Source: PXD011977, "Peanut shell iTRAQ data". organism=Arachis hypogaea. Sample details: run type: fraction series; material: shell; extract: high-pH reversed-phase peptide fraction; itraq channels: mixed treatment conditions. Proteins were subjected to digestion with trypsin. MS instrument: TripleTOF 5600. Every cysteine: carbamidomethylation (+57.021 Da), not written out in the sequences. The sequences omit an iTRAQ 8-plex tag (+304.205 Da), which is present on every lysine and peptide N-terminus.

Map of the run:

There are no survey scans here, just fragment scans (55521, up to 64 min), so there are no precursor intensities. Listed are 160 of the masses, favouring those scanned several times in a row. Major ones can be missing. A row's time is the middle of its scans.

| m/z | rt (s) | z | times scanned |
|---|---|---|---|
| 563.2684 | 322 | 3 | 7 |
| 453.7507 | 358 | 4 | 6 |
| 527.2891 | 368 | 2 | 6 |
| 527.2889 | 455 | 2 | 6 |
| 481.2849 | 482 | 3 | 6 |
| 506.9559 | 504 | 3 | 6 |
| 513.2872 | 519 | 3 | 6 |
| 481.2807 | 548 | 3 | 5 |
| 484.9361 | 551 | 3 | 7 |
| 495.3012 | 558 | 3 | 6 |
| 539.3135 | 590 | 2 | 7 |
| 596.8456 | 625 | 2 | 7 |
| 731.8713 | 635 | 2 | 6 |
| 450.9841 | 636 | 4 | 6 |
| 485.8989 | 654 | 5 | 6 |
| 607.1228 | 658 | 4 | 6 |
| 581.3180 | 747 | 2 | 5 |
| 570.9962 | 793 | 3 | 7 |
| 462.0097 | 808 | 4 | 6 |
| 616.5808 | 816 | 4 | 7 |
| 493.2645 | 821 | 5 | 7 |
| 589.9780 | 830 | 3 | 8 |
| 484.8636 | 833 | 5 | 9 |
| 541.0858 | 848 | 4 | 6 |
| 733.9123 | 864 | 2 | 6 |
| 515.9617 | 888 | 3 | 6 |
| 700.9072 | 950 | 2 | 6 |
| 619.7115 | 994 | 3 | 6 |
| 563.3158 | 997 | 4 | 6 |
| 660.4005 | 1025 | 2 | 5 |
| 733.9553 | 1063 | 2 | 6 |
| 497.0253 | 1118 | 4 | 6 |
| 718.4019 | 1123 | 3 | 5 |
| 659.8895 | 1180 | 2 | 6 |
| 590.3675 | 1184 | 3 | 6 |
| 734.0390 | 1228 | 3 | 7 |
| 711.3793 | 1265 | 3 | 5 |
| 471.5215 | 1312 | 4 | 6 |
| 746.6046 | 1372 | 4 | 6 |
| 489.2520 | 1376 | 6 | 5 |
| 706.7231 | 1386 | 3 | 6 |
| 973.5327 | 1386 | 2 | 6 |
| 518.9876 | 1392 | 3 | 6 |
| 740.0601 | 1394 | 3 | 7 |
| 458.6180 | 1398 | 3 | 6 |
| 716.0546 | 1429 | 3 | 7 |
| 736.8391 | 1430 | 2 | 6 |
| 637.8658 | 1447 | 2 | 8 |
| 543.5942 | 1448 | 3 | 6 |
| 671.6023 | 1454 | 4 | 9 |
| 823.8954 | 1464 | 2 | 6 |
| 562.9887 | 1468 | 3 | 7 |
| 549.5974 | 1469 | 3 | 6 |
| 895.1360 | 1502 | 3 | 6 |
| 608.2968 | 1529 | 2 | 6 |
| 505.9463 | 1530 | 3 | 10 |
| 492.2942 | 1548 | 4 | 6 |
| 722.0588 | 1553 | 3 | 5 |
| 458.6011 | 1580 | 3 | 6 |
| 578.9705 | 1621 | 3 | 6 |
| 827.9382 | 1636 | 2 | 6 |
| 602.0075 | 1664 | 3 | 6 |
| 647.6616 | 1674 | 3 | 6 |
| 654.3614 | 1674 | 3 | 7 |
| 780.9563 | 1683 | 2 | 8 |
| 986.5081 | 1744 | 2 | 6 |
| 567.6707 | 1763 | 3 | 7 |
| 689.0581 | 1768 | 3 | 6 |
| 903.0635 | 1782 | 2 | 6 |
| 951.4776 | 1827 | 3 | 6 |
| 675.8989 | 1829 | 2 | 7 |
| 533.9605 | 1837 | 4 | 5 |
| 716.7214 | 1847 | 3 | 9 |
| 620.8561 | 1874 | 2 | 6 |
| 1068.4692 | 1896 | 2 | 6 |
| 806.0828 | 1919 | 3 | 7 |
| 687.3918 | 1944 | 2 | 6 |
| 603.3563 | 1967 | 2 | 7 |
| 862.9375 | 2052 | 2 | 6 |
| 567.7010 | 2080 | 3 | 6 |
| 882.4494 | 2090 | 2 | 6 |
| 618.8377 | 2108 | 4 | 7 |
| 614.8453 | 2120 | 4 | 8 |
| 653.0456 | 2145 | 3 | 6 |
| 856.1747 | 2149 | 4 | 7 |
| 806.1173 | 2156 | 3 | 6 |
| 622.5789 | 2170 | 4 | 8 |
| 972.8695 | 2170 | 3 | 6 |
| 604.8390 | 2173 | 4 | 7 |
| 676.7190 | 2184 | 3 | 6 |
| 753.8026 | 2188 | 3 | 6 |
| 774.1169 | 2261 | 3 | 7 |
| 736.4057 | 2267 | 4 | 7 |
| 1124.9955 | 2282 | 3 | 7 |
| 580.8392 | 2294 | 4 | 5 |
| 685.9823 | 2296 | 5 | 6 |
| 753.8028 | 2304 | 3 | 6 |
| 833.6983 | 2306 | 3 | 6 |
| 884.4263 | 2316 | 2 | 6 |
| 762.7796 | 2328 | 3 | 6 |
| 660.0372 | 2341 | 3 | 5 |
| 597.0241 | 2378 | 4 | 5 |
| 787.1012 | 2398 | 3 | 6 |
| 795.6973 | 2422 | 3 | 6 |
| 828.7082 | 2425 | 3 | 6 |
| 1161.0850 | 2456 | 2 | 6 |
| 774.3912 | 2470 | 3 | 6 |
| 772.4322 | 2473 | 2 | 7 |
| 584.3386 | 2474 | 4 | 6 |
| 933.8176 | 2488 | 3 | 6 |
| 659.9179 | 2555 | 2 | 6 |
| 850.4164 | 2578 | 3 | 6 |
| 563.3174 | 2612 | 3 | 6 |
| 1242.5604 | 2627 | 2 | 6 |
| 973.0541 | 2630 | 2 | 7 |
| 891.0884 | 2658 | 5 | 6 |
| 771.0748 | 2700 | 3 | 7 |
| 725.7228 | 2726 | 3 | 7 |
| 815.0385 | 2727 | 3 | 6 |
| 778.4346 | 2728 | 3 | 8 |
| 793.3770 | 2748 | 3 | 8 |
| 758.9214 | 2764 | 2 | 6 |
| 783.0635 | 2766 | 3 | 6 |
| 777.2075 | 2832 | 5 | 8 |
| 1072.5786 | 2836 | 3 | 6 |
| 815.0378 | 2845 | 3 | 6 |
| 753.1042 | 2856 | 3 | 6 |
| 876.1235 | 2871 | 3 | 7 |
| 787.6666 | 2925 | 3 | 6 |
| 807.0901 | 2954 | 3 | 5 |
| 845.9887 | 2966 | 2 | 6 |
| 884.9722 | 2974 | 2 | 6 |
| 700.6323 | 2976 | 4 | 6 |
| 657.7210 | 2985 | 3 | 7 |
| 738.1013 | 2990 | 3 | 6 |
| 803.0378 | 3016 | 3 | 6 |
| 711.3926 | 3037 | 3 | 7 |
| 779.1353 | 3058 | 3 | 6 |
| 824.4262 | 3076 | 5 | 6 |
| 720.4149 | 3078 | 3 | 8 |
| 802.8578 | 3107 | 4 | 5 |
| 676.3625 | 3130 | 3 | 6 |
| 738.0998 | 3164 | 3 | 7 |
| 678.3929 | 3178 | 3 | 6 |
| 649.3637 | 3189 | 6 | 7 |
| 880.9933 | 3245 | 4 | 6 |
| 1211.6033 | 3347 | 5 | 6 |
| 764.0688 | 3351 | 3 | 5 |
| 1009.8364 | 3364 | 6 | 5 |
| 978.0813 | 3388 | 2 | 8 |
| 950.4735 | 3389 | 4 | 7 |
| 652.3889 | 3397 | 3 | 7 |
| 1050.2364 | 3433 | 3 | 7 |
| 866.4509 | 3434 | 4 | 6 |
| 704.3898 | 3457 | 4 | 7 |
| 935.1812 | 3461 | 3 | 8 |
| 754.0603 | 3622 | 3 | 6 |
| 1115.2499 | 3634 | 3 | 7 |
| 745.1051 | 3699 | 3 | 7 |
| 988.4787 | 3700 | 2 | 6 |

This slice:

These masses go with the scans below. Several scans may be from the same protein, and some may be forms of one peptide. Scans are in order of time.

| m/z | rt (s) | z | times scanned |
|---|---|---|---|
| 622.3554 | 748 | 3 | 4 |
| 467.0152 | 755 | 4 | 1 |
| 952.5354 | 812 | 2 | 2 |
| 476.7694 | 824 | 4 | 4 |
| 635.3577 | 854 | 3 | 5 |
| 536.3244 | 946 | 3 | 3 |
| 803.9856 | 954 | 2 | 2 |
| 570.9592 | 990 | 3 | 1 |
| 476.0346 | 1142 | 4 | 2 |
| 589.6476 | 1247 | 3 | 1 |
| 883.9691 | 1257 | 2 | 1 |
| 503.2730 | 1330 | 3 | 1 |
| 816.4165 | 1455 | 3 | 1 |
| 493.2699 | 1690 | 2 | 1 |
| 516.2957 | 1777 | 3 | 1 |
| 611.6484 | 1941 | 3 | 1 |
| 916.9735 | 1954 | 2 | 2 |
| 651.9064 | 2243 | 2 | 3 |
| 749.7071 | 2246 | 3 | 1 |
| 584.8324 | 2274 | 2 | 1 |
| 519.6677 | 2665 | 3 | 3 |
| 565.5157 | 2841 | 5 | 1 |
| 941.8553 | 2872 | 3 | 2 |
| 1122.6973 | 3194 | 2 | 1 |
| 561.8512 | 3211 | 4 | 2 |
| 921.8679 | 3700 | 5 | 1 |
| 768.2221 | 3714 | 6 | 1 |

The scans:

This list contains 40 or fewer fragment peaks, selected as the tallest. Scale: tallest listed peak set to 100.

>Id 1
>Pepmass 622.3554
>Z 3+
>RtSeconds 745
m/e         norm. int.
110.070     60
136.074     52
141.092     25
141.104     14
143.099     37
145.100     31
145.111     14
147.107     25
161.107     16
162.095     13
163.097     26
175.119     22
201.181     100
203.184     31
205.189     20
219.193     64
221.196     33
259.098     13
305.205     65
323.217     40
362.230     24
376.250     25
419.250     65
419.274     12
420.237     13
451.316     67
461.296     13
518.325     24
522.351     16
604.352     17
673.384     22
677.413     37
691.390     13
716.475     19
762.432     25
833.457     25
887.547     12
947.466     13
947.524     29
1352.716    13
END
Peak assignments:
- 376.250: b1
- 451.316: y1
- 604.352: b3
- 673.384: b4-18
- 677.413: y3
- 691.390: b4
- 762.432: b5
- 833.457: b6
- 947.524: b7
Suggested sequence: AIDSAANIQPEK [confident, 99%]
From: Sulfite oxidase (Ahy_B06g085499, A0A444YUR8)

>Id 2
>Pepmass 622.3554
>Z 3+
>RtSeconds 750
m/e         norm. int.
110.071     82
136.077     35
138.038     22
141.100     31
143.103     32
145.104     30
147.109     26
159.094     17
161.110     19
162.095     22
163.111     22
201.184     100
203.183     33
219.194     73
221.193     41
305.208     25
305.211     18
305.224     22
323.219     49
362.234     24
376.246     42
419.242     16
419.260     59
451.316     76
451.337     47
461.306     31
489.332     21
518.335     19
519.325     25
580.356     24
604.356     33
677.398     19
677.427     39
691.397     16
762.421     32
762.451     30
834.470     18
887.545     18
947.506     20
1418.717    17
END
Same precursor as scan 1 and at about the same time. Shared peaks include that scan's b1, b3, b4, b5, b7, y1 and y3.
Peak assignments:
- 305.211: cleaved tag
- 376.246: b1
- 451.316: y1
- 489.332: b2
- 580.356: y2
- 604.356: b3
- 677.398: y3
- 691.397: b4
- 762.421: b5
- 947.506: b7
Suggested sequence: AIDSAANIQPEK [confident, 99%]
From: Sulfite oxidase (Ahy_B06g085499, A0A444YUR8)

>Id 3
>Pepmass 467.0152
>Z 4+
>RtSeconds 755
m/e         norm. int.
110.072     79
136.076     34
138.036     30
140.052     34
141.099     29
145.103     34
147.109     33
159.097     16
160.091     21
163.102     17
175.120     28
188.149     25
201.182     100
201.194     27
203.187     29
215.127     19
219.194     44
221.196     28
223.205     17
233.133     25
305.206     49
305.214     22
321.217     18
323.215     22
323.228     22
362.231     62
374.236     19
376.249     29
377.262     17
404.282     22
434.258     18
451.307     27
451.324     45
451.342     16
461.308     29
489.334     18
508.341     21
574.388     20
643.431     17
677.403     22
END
Peak assignments:
- 305.214: cleaved tag
- 376.249: b1
- 451.324: y1
- 489.334: b2
- 677.403: y3
Suggested sequence: AIDSAANIQPEK [possible, 45%]
From: Sulfite oxidase (Ahy_B06g085499, A0A444YUR8), if the peptide is right

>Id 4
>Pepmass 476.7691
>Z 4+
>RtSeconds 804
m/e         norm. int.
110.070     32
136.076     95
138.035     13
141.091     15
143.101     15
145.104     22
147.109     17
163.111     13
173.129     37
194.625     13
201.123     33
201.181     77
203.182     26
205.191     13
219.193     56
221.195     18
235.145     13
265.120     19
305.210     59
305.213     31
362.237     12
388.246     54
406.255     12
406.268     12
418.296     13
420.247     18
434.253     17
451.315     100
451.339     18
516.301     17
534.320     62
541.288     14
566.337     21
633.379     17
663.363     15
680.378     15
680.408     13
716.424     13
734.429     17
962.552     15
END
Peak assignments:
- 136.076: Y immonium
- 305.210: cleaved tag
- 406.255: b1
- 451.315: y1
- 516.301: b2-18
- 534.320: b2
- 566.337: y2
- 633.379: b3
- 663.363: y3-17
- 680.378: y3
- 716.424: b4-18
- 734.429: b4
- 962.552: b6
Suggested sequence: TQVTVEYVNDK [confident, 99%]
From: S-adenosylmethionine synthase (Ahy_A01g000520, A0A445EKE3)

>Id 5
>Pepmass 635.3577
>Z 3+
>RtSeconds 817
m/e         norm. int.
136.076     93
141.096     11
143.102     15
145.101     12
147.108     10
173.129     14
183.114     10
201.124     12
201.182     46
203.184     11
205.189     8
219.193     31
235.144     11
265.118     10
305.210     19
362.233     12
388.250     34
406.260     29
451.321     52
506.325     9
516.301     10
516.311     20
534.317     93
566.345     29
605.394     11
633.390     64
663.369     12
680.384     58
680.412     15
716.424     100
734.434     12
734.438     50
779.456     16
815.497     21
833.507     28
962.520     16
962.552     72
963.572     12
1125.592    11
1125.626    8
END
The same neutral mass as scan 4, in a different charge state and at about the same time. The peaks in common include scan 4's b1, b2, b3, b4, b6, y1, y2 and y3.
Peak assignments:
- 136.076: Y immonium
- 173.129: int. VT-28
- 183.114: int. VT-18
- 201.124: int. VT
- 305.210: cleaved tag
- 406.260: b1
- 451.321: y1
- 506.325: a2
- 516.311: b2-18
- 534.317: b2
- 566.345: y2
- 605.394: a3
- 633.390: b3
- 663.369: y3-17
- 680.384: y3
- 716.424: b4-18
- 734.434: b4
- 779.456: y4
- 815.497: b5-18
- 833.507: b5
- 962.552: b6
- 1125.626: b7
Suggested sequence: TQVTVEYVNDK [confident, 99%]
From: S-adenosylmethionine synthase (Ahy_A01g000520, A0A445EKE3)

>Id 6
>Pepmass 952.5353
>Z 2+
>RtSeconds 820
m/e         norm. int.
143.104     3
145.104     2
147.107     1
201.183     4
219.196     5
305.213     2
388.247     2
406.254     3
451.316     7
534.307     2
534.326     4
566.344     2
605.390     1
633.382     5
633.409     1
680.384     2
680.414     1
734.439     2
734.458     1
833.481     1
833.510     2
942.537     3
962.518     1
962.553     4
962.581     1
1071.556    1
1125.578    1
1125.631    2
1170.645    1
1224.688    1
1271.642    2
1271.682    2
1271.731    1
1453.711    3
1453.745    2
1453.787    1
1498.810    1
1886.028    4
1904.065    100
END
The same neutral mass as scan 5, at another charge and at about the same time. Recurring here: scan 5's b3, b4, b5, b6, b7, y1, y2 and y3.
Peak assignments:
- 305.213: cleaved tag
- 406.254: b1
- 451.316: y1
- 534.326: b2
- 566.344: y2
- 605.390: a3
- 633.382: b3
- 680.384: y3
- 734.439: b4
- 833.510: b5
- 942.537: y5
- 962.553: b6
- 1071.556: y6
- 1125.631: b7
- 1170.645: y7
- 1224.688: b8
- 1271.682: y8
- 1453.745: b10
- 1498.810: y10
- 1904.065: precursor
Suggested sequence: TQVTVEYVNDK [confident, 99%]
From: S-adenosylmethionine synthase (Ahy_A01g000520, A0A445EKE3)

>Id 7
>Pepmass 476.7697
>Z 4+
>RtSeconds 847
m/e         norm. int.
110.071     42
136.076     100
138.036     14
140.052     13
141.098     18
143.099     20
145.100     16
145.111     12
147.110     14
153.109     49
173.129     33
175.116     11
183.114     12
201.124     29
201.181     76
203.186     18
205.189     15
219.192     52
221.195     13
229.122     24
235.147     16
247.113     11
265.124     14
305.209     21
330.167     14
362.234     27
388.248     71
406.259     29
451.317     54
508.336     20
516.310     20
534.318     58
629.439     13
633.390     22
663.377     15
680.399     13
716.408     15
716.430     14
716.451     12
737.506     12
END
The same neutral mass as scan 5, at another charge. Recurring here: that scan's b1, b2, b3 and y1.
Peak assignments:
- 136.076: Y immonium
- 330.167: int. TVE
- 406.259: b1
- 451.317: y1
- 516.310: b2-18
- 534.318: b2
- 633.390: b3
- 716.430: b4-18
Suggested sequence: TQVTVEYVNDK [confident, 99%]
From: S-adenosylmethionine synthase (Ahy_A01g000520, A0A445EKE3)

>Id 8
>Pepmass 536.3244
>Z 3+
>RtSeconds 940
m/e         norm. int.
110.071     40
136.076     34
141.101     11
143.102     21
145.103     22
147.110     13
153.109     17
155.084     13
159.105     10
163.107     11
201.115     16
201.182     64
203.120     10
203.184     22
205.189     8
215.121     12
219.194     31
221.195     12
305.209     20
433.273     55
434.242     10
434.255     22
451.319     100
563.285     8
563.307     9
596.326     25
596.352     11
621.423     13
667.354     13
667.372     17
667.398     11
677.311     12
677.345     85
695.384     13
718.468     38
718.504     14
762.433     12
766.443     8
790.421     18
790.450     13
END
Peak assignments:
- 434.255: b1
- 451.319: y1
- 563.307: b2
- 621.423: y3
- 677.345: b3
- 718.468: y4
- 762.433: a4
- 790.421: b4
Suggested sequence: EQ[Deamidated]NIVPGIK [possible, 55%]; else EQN[Deamidated]IVPGIK [possible, 45%]
From: Fructose-bisphosphate aldolase (Ahy_A03g016351, A0A445E302)

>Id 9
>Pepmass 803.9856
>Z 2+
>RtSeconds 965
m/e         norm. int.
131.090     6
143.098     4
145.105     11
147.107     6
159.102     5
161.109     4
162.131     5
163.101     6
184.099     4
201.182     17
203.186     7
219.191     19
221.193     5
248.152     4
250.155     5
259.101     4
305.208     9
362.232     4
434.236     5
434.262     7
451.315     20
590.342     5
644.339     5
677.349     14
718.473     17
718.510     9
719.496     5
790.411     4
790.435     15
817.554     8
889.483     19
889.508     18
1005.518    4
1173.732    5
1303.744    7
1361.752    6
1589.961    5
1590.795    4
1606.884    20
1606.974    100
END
Peak assignments:
- 434.262: b1
- 451.315: y1
- 677.349: b3
- 718.473: y4
- 790.435: b4
- 817.554: y5
- 889.508: b5
- 1173.732: y8
- 1606.974: precursor
Suggested sequence: EQN[Deamidated]IVPGIK [likely, 80%]; else EQ[Deamidated]NIVPGIK [unlikely, 20%]
From: Fructose-bisphosphate aldolase (Ahy_A03g016351, A0A445E302)

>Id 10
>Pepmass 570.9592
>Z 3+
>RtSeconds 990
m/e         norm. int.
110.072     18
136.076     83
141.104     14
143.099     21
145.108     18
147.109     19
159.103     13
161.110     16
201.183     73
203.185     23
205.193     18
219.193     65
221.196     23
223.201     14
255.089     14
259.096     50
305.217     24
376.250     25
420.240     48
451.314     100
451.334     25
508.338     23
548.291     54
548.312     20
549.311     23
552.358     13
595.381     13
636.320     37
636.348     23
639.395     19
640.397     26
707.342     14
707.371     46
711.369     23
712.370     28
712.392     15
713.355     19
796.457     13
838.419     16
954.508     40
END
Peak assignments:
- 136.076: Y immonium
- 376.250: b1
- 451.314: y1
- 508.338: y2
- 595.381: y3
- 707.371: b4
- 838.419: b5
Suggested sequence: AMEAMYDSGK [confident, 99%]
From: NADP-dependent oxidoreductase domain-containing protein (Ahy_B02g060791, A0A445AJC3)

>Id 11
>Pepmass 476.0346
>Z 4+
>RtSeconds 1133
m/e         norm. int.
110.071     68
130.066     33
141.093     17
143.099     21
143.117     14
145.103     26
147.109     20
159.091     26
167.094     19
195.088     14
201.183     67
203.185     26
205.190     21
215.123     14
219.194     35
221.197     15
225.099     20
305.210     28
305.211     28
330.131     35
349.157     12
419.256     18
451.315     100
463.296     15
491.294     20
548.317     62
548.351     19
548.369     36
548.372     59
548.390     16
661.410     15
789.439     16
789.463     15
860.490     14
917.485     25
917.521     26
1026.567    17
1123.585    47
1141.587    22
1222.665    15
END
Peak assignments:
- 110.071: H immonium
- 159.091: W immonium
- 167.094: int. GH-28
- 195.088: int. GH
- 225.099: int. HS
- 305.211: cleaved tag
- 451.315: y1
- 463.296: a1
- 491.294: b1
- 548.317: b2
- 548.372: y2
- 661.410: b3
- 789.463: b4
- 860.490: b5
- 917.521: b6
- 1123.585: b8-18
- 1141.587: b8
- 1222.665: b9-18
Suggested sequence: WGLQAGHSVLPK [confident, 99%]
From: NADP-dependent oxidoreductase domain-containing protein (Ahy_B02g060791, A0A445AJC3)

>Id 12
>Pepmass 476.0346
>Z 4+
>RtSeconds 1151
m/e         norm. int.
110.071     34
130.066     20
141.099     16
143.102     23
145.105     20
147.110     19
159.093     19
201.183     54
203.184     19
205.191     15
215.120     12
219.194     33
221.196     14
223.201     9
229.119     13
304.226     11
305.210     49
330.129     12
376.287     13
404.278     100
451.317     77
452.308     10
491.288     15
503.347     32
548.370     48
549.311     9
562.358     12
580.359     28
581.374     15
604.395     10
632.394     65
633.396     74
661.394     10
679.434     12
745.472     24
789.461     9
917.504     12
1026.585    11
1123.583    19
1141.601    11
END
The same precursor as scan 11 and at about the same time. Recurring here: scan 11's b1, b3, b4, b6, b8, y1 and y2.
Peak assignments:
- 110.071: H immonium
- 159.093: W immonium
- 305.210: cleaved tag
- 451.317: y1
- 491.288: b1
- 548.370: y2
- 633.396: a3
- 661.394: b3
- 789.461: b4
- 917.504: b6
- 1123.583: b8-18
- 1141.601: b8
Suggested sequence: WGLQAGHSVLPK [confident, 99%]
From: NADP-dependent oxidoreductase domain-containing protein (Ahy_B02g060791, A0A445AJC3)

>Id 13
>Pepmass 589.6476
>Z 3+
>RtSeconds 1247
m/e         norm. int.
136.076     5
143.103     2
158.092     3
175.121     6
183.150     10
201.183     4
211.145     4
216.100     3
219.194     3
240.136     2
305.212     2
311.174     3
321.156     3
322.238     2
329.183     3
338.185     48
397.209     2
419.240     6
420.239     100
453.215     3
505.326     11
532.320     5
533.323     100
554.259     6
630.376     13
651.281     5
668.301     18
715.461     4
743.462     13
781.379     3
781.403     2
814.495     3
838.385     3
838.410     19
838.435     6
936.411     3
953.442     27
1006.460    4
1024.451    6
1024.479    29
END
Peak assignments:
- 136.076: Y immonium
- 158.092: y1-17
- 175.121: y1
- 183.150: int. IP-28
- 211.145: int. IP
- 216.100: int. NT
- 305.212: cleaved tag
- 311.174: int. INT-18
- 321.156: y2-17
- 329.183: int. INT
- 338.185: y2
- 397.209: int. PIAN[Deamidated]
- 420.239: b1
- 453.215: y3
- 505.326: a2
- 533.323: b2
- 554.259: y4
- 630.376: b3
- 651.281: y5-17
- 668.301: y5
- 743.462: b4
- 781.379: y6
- 814.495: b5
- 838.410: y7
- 936.411: y8-17
- 953.442: y8
- 1006.460: y9-18
- 1024.479: y9
Suggested sequence: DIPIAN[Deamidated]GINTDYR [confident, 99%]
From: Amine oxidase (Ahy_B08g090339, A0A444Y056)

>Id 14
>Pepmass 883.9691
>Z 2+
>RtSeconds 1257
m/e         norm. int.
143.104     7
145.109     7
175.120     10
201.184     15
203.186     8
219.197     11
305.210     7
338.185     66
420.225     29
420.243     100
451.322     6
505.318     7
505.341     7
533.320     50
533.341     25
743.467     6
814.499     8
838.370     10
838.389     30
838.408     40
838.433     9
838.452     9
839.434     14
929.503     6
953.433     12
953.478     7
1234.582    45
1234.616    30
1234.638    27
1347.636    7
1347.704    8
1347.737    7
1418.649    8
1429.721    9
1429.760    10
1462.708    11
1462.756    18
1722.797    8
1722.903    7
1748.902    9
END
Same neutral mass as scan 13, in a different charge state and at about the same time. The peaks in common include that scan's b1, b2, b4, b5, y1, y2, y7 and y8.
Peak assignments:
- 175.120: y1
- 338.185: y2
- 420.243: b1
- 533.320: b2
- 743.467: b4
- 814.499: b5
- 838.408: y7
- 953.433: y8
- 1234.616: y11
- 1347.704: y12
- 1429.760: b11
Suggested sequence: DIPIAN[Deamidated]GINTDYR [confident, 98%]
From: Amine oxidase (Ahy_B08g090339, A0A444Y056)

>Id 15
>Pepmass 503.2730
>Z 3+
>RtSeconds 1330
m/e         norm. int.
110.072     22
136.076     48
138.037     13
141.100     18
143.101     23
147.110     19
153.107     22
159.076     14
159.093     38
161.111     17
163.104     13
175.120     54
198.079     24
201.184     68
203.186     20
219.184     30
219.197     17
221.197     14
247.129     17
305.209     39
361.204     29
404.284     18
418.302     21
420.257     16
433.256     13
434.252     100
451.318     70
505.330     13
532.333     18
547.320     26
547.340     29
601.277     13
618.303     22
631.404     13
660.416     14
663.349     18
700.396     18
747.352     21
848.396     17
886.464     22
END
Peak assignments:
- 159.093: W immonium
- 175.120: y1
- 361.204: y2
- 434.252: b1
- 547.340: b2
- 601.277: y4-17
- 618.303: y4
- 660.416: b3
- 747.352: y5
- 848.396: y6
Suggested sequence: ELLTEQEWR [confident, 99%]
From: J domain-containing protein (Ahy_B03g067225, A0A445A663)

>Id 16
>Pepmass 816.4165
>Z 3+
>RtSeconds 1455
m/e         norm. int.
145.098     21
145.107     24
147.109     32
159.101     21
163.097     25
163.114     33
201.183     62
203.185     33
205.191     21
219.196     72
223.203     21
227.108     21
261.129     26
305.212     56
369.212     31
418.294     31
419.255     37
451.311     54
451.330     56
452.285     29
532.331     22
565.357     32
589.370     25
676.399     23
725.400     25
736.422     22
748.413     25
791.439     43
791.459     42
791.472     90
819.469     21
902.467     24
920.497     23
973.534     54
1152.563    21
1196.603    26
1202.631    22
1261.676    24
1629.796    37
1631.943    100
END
Peak assignments:
- 305.212: cleaved tag
- 419.255: b1
- 451.311: y1
- 532.331: b2
- 589.370: b3
- 725.400: y3
- 736.422: b4
- 1152.563: b8
- 1196.603: y8
Suggested sequence: NIGFVSN[Deamidated]DVGLDADNCK [probable, 90%]
From: S-adenosylmethionine synthase (Ahy_A01g000520, A0A445EKE3)

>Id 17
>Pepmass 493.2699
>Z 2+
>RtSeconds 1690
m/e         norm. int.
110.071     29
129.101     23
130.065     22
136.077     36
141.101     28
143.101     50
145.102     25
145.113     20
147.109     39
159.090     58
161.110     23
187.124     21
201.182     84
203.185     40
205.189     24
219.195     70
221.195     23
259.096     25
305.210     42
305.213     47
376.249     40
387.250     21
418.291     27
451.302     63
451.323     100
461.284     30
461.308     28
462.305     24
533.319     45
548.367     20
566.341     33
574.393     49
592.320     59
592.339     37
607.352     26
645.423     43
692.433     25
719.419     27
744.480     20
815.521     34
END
Peak assignments: no assignments
Suggested sequence: unidentified

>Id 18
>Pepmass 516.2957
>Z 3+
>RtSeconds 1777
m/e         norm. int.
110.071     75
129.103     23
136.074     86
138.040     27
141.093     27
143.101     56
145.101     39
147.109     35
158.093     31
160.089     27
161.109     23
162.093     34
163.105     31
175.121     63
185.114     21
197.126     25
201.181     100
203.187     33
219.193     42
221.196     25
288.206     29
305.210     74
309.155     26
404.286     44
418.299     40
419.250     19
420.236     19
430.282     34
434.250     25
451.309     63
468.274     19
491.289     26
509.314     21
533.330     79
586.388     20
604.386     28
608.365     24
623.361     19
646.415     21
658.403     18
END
Peak assignments:
- 158.093: y1-17
- 175.121: y1
- 288.206: y2
- 404.286: b1
- 430.282: y4
- 533.330: b2
- 646.415: b3
- 658.403: y6
Suggested sequence: VEIENEVAALR [likely, 80%]
From: GTD-binding domain-containing protein (Ahy_A02g005762, A0A445E7V0), if the peptide is right

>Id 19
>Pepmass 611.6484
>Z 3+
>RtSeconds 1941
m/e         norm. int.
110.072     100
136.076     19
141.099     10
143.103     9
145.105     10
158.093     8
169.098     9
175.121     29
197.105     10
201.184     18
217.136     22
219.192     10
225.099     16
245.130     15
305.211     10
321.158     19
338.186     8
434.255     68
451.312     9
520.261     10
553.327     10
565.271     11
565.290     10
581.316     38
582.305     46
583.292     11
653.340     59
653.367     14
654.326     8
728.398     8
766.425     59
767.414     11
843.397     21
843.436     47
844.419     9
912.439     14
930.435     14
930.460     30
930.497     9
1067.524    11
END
Peak assignments:
- 110.072: H immonium
- 136.076: Y immonium
- 158.093: y1-17
- 169.098: int. AP
- 175.121: y1
- 197.105: int. SH-28
- 217.136: int. PF-28
- 225.099: int. SH
- 245.130: int. PF
- 321.158: y2-17
- 338.186: y2
- 434.255: b1
- 553.327: a2
- 565.271: y4-17
- 581.316: b2
- 582.305: y4
- 653.340: y5
- 728.398: b3
- 766.425: y6
- 843.436: b4
- 912.439: b5-18
- 930.460: b5
- 1067.524: b6
Suggested sequence: EFFDSHLAPFYR [confident, 99%]
From: SSD domain-containing protein (Ahy_B07g088955, A0A444YG35)

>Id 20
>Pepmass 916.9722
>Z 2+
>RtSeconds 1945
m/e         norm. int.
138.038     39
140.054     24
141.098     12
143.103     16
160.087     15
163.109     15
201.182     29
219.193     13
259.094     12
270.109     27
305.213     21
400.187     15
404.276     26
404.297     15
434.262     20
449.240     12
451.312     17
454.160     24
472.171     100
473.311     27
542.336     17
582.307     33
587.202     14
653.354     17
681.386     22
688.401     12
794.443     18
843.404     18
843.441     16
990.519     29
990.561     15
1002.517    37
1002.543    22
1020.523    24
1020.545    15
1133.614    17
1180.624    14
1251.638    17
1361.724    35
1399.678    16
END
Peak assignments:
- 305.213: cleaved tag
- 434.262: b1
- 582.307: y4
- 990.519: y8
- 1251.638: b8
- 1399.678: y11
Suggested sequence: EFFDSHLAPFYR [probable, 90%]
From: SSD domain-containing protein (Ahy_B07g088955, A0A444YG35)

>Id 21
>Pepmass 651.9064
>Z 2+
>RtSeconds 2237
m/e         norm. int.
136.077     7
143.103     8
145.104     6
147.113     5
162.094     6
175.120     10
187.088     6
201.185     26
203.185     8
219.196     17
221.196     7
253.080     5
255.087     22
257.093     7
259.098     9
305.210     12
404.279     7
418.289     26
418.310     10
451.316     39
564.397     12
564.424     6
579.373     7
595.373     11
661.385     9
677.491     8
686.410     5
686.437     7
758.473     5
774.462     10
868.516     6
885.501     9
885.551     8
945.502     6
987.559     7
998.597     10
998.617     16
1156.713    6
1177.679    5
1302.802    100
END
Peak assignments:
- 175.120: y1
- 305.210: cleaved tag
- 418.289: b1
- 661.385: b3
- 774.462: b4
- 885.501: y8
- 1302.802: precursor
Suggested sequence: LQDLIAVAR [probable, 90%]
From: NADP-dependent oxidoreductase domain-containing protein (Ahy_B02g060783, A0A445AJH5)

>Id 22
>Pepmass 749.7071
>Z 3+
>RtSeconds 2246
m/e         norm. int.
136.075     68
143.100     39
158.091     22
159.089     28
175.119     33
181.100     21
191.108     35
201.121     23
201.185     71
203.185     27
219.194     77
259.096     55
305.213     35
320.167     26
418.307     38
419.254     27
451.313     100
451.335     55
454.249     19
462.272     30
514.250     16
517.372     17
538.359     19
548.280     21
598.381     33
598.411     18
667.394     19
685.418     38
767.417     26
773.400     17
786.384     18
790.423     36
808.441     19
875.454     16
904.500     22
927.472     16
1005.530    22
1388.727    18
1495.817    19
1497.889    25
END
Peak assignments: no assignments
Suggested sequence: none found

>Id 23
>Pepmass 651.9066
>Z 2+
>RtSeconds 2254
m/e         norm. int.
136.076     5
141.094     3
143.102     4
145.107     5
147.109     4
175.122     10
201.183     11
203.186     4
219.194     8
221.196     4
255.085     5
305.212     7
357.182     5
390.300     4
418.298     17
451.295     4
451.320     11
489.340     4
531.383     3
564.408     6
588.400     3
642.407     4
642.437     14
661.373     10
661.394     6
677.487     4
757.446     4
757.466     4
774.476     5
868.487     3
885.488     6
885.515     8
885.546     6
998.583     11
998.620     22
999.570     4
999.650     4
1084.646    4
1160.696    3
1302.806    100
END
Same precursor as scan 21 and at about the same time. Shared peaks include scan 21's b1, b3, b4, y1 and y8.
Peak assignments:
- 175.122: y1
- 357.182: int. QDL
- 390.300: a1
- 418.298: b1
- 642.437: y6
- 661.373: b3
- 757.446: b4-17
- 757.466: y7
- 774.476: b4
- 868.487: y8-17
- 885.515: y8
Suggested sequence: LQDLIAVAR [confident, 99%]
From: NADP-dependent oxidoreductase domain-containing protein (Ahy_B02g060783, A0A445AJH5)

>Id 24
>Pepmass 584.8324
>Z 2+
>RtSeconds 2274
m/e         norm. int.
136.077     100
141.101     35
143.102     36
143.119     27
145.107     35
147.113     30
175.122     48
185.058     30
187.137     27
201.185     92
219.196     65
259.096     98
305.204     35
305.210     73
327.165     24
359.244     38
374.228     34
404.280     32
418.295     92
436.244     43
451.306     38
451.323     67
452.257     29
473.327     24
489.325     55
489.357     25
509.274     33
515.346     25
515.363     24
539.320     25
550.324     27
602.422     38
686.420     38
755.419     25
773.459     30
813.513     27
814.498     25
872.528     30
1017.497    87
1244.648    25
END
Peak assignments: no assignments
Suggested sequence: unknown

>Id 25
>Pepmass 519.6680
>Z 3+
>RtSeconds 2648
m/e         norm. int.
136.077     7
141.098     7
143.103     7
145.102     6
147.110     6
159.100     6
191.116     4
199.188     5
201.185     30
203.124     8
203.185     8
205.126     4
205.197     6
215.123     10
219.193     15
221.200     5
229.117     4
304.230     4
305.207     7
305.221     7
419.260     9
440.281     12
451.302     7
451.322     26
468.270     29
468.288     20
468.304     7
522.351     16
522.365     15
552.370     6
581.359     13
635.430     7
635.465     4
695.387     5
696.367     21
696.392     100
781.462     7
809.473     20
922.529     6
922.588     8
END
Peak assignments:
- 136.077: Y immonium
- 229.117: int. LD
- 440.281: a1
- 451.322: y1
- 468.270: b1
- 522.351: y2
- 581.359: b2
- 635.430: y3
- 696.392: b3
- 809.473: b4
Suggested sequence: YLDIILAK [confident, 99%]
From: DNA-directed RNA polymerases I and III subunit RPAC1 (Ahy_B09g096217, A0A444XJ82)

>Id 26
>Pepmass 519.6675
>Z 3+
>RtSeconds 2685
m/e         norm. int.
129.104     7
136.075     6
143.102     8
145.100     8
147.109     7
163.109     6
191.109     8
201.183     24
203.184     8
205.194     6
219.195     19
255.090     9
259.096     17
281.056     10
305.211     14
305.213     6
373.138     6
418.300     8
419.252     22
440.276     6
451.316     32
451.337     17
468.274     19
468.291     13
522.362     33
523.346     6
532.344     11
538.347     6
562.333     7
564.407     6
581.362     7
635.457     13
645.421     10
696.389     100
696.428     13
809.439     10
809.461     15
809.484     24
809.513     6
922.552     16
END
Same precursor as scan 25. The peaks in common include that scan's b1, b2, b3, b4, y1 and y2.
Peak assignments:
- 136.075: Y immonium
- 305.211: cleaved tag
- 440.276: a1
- 451.316: y1
- 468.274: b1
- 522.362: y2
- 581.362: b2
- 696.389: b3
- 809.461: b4
- 922.552: b5
Suggested sequence: YLDIILAK [confident, 99%]
From: DNA-directed RNA polymerases I and III subunit RPAC1 (Ahy_B09g096217, A0A444XJ82)

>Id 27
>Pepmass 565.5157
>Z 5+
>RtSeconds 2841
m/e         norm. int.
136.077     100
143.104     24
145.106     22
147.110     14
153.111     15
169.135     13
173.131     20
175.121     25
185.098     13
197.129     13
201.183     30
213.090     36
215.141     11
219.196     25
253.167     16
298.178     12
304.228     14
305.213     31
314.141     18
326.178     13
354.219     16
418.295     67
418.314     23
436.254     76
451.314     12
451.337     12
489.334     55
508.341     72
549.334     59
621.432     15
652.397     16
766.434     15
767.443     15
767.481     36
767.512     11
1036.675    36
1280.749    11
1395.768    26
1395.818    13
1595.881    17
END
Peak assignments:
- 136.077: Y immonium
- 305.213: cleaved tag
- 418.295: b1
- 451.314: y1
- 489.334: b2
- 508.341: y2
- 621.432: y3
- 652.397: b3
- 766.434: b5
Suggested sequence: LAYGGAQEYFGITPDLTTLGK [probable, 90%]
From: glutamate-1-semialdehyde 2,1-aminomutase (Ahy_A03g016588, A0A445E3R9)

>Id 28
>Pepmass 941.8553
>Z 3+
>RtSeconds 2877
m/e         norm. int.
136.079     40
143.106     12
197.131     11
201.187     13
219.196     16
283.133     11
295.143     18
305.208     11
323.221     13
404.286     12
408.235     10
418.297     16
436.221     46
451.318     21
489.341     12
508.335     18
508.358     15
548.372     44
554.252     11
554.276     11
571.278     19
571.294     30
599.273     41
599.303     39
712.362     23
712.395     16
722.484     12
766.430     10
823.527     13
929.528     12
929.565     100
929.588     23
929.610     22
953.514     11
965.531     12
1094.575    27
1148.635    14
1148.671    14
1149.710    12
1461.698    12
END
Same neutral mass as scan 27, in a different charge state. The peaks in common include that scan's b1, b2, b5, y1 and y2.
Peak assignments:
- 418.297: b1
- 451.318: y1
- 489.341: b2
- 508.335: y2
- 722.484: y4
- 766.430: b5
- 823.527: y5
- 965.531: b7
- 1094.575: b8
- 1148.671: y8
Suggested sequence: LAYGGAQEYFGITPDLTTLGK [confident, 99%]
From: glutamate-1-semialdehyde 2,1-aminomutase (Ahy_A03g016588, A0A445E3R9)

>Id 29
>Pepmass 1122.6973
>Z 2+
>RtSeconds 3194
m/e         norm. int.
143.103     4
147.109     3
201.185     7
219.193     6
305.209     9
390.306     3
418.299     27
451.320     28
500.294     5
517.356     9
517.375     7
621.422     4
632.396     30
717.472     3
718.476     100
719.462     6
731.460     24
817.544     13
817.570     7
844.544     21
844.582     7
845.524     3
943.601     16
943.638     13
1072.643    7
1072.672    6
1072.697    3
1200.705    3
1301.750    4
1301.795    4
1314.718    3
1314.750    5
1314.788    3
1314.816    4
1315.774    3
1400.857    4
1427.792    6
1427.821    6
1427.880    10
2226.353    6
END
Peak assignments:
- 390.306: a1
- 418.299: b1
- 451.320: y1
- 517.356: b2
- 621.422: y3
- 632.396: b3
- 718.476: y4
- 731.460: b4
- 817.544: y5
- 844.544: b5
- 943.601: b6
- 1072.643: b7
- 1200.705: b8
- 1301.795: y9
- 1314.750: b9
- 1400.857: y10
- 1427.821: b10
Suggested sequence: IVDVLVEQNIVPGIK [confident, 99%]
From: Fructose-bisphosphate aldolase (Ahy_A03g016351, A0A445E302)

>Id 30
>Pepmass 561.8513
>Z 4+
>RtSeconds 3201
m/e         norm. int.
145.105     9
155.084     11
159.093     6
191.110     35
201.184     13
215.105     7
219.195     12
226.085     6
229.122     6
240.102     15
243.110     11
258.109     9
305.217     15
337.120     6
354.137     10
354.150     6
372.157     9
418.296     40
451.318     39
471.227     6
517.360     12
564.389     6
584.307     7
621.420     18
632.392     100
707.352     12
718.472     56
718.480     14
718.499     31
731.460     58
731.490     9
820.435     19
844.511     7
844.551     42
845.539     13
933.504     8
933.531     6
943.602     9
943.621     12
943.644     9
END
Same neutral mass as scan 29, at another charge and at about the same time. Recurring here: scan 29's b2, b3, b4, b5, b6, y1, y3 and y4.
Peak assignments:
- 243.110: int. QN
- 258.109: int. EQ
- 418.296: b1
- 451.318: y1
- 517.360: b2
- 621.420: y3
- 632.392: b3
- 718.480: y4
- 731.460: b4
- 844.551: b5
- 943.621: b6
Suggested sequence: IVDVLVEQNIVPGIK [confident, 99%]
From: Fructose-bisphosphate aldolase (Ahy_A03g016351, A0A445E302)

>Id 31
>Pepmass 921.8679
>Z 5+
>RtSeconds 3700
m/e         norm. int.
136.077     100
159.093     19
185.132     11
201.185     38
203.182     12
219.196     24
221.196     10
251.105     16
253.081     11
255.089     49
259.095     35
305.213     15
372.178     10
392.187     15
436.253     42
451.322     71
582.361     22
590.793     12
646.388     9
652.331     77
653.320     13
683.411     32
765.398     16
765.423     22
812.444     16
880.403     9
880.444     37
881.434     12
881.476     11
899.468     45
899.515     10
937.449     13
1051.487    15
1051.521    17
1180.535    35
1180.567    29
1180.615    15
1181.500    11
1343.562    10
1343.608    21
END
Peak assignments:
- 136.077: Y immonium
- 159.093: W immonium
- 305.213: cleaved tag
- 436.253: b1
- 451.322: y1
- 582.361: y2
- 652.331: b3
- 683.411: y3
- 765.423: b4
- 812.444: y4
- 880.444: b5
- 881.476: y5-18
- 899.468: y5
- 937.449: b6
- 1051.487: b7
- 1180.535: b8
- 1343.608: b9
Suggested sequence: MTDIDGNEYIDYVGSWGPAIIGHADDQVLAALSETMK via the M+1 peak [probable, 85%]
From: glutamate-1-semialdehyde 2,1-aminomutase (Ahy_A03g016588, A0A445E3R9)

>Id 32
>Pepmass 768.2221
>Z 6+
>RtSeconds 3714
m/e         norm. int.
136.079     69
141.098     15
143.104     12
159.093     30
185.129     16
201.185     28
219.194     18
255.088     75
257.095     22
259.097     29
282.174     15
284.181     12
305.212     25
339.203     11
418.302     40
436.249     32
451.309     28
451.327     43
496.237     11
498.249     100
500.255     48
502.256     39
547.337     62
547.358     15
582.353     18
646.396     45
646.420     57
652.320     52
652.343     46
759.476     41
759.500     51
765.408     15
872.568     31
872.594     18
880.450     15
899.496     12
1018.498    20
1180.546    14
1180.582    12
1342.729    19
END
Peak assignments:
- 136.079: Y immonium
- 159.093: W immonium
- 305.212: cleaved tag
- 339.203: int. GPAI
- 436.249: b1
- 451.327: y1
- 582.353: y2
- 652.320: b3
- 765.408: b4
- 880.450: b5
- 899.496: y5
- 1180.546: b8
Suggested sequence: MTDIDGNEYIDYVGSWGPAIIGHADDQVLAALSETMK [possible, 60%]
From: glutamate-1-semialdehyde 2,1-aminomutase (Ahy_A03g016588, A0A445E3R9), if the peptide is right

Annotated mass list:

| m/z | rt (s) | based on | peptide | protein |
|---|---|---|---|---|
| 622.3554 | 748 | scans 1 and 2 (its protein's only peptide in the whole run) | AIDSAANIQPEK | Sulfite oxidase (A0A444YUR8) (rests on one peptide) |
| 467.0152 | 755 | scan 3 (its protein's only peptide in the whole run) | AIDSAANIQPEK (only a guess) | Sulfite oxidase (A0A444YUR8), if the peptide is right (rests on one peptide) |
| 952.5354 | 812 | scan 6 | TQVTVEYVNDK | S-adenosylmethionine synthase (A0A445EKE3) |
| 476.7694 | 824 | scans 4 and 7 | TQVTVEYVNDK | S-adenosylmethionine synthase (A0A445EKE3) |
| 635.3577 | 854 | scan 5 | TQVTVEYVNDK | S-adenosylmethionine synthase (A0A445EKE3) |
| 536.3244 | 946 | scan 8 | EQ[Deamidated]NIVPGIK (site uncertain) | Fructose-bisphosphate aldolase (A0A445E302) |
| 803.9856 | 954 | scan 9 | EQN[Deamidated]IVPGIK (site uncertain) | Fructose-bisphosphate aldolase (A0A445E302) |
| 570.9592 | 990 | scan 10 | AMEAMYDSGK | NADP-dependent oxidoreductase domain-containing protein (A0A445AJC3) |
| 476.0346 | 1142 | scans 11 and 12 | WGLQAGHSVLPK | NADP-dependent oxidoreductase domain-containing protein (A0A445AJC3) |
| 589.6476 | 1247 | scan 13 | DIPIAN[Deamidated]GINTDYR | Amine oxidase (A0A444Y056) |
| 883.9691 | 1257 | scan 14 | DIPIAN[Deamidated]GINTDYR | Amine oxidase (A0A444Y056) |
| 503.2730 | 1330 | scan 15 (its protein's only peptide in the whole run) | ELLTEQEWR | J domain-containing protein (A0A445A663) (rests on one peptide) |
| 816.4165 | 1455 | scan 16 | NIGFVSN[Deamidated]DVGLDADNCK | S-adenosylmethionine synthase (A0A445EKE3) |
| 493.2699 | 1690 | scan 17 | no label | - |
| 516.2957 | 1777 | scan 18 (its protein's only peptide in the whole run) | VEIENEVAALR (uncertain) | GTD-binding domain-containing protein (A0A445E7V0), if the peptide is right (rests on one peptide) |
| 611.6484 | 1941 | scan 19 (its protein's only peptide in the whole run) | EFFDSHLAPFYR | SSD domain-containing protein (A0A444YG35) (rests on one peptide) |
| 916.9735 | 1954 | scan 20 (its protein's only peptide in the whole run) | EFFDSHLAPFYR | SSD domain-containing protein (A0A444YG35) (rests on one peptide) |
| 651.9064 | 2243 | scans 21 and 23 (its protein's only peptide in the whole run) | LQDLIAVAR | NADP-dependent oxidoreductase domain-containing protein (A0A445AJH5) (rests on one peptide) |
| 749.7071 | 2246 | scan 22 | no label | - |
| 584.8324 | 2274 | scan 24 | no label | - |
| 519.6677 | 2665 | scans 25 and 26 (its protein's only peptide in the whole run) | YLDIILAK | DNA-directed RNA polymerases I and III subunit RPAC1 (A0A444XJ82) (rests on one peptide) |
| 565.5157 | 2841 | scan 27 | LAYGGAQEYFGITPDLTTLGK | glutamate-1-semialdehyde 2,1-aminomutase (A0A445E3R9) |
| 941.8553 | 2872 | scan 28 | LAYGGAQEYFGITPDLTTLGK | glutamate-1-semialdehyde 2,1-aminomutase (A0A445E3R9) |
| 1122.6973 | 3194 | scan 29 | IVDVLVEQNIVPGIK | Fructose-bisphosphate aldolase (A0A445E302) |
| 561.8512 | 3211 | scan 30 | IVDVLVEQNIVPGIK | Fructose-bisphosphate aldolase (A0A445E302) |
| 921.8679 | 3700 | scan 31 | MTDIDGNEYIDYVGSWGPAIIGHADDQVLAALSETMK via the M+1 peak | glutamate-1-semialdehyde 2,1-aminomutase (A0A445E3R9) |
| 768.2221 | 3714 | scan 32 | MTDIDGNEYIDYVGSWGPAIIGHADDQVLAALSETMK (uncertain) | glutamate-1-semialdehyde 2,1-aminomutase (A0A445E3R9), if the peptide is right |

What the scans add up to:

- Scans 4, 5, 6, 7 and 16: 2 peptides of S-adenosylmethionine synthase (Ahy_A01g000520, A0A445EKE3). These scans cover residues 77-93 and 172-182 of its 244 residues.
- Scans 8, 9, 29 and 30: 2 peptides of Fructose-bisphosphate aldolase (Ahy_A03g016351, A0A445E302). These scans cover residues 134-148 of its 400 residues.
- Scans 10, 11 and 12: 2 peptides of NADP-dependent oxidoreductase domain-containing protein (Ahy_B02g060791, A0A445AJC3). These scans cover residues 143-152 and 245-256 of its 328 residues.
- Scans 27, 28 and 31: 2 peptides of glutamate-1-semialdehyde 2,1-aminomutase (Ahy_A03g016588, A0A445E3R9). These scans cover residues 87-123 and 288-308 of its 468 residues. Scan 32 may belong here too.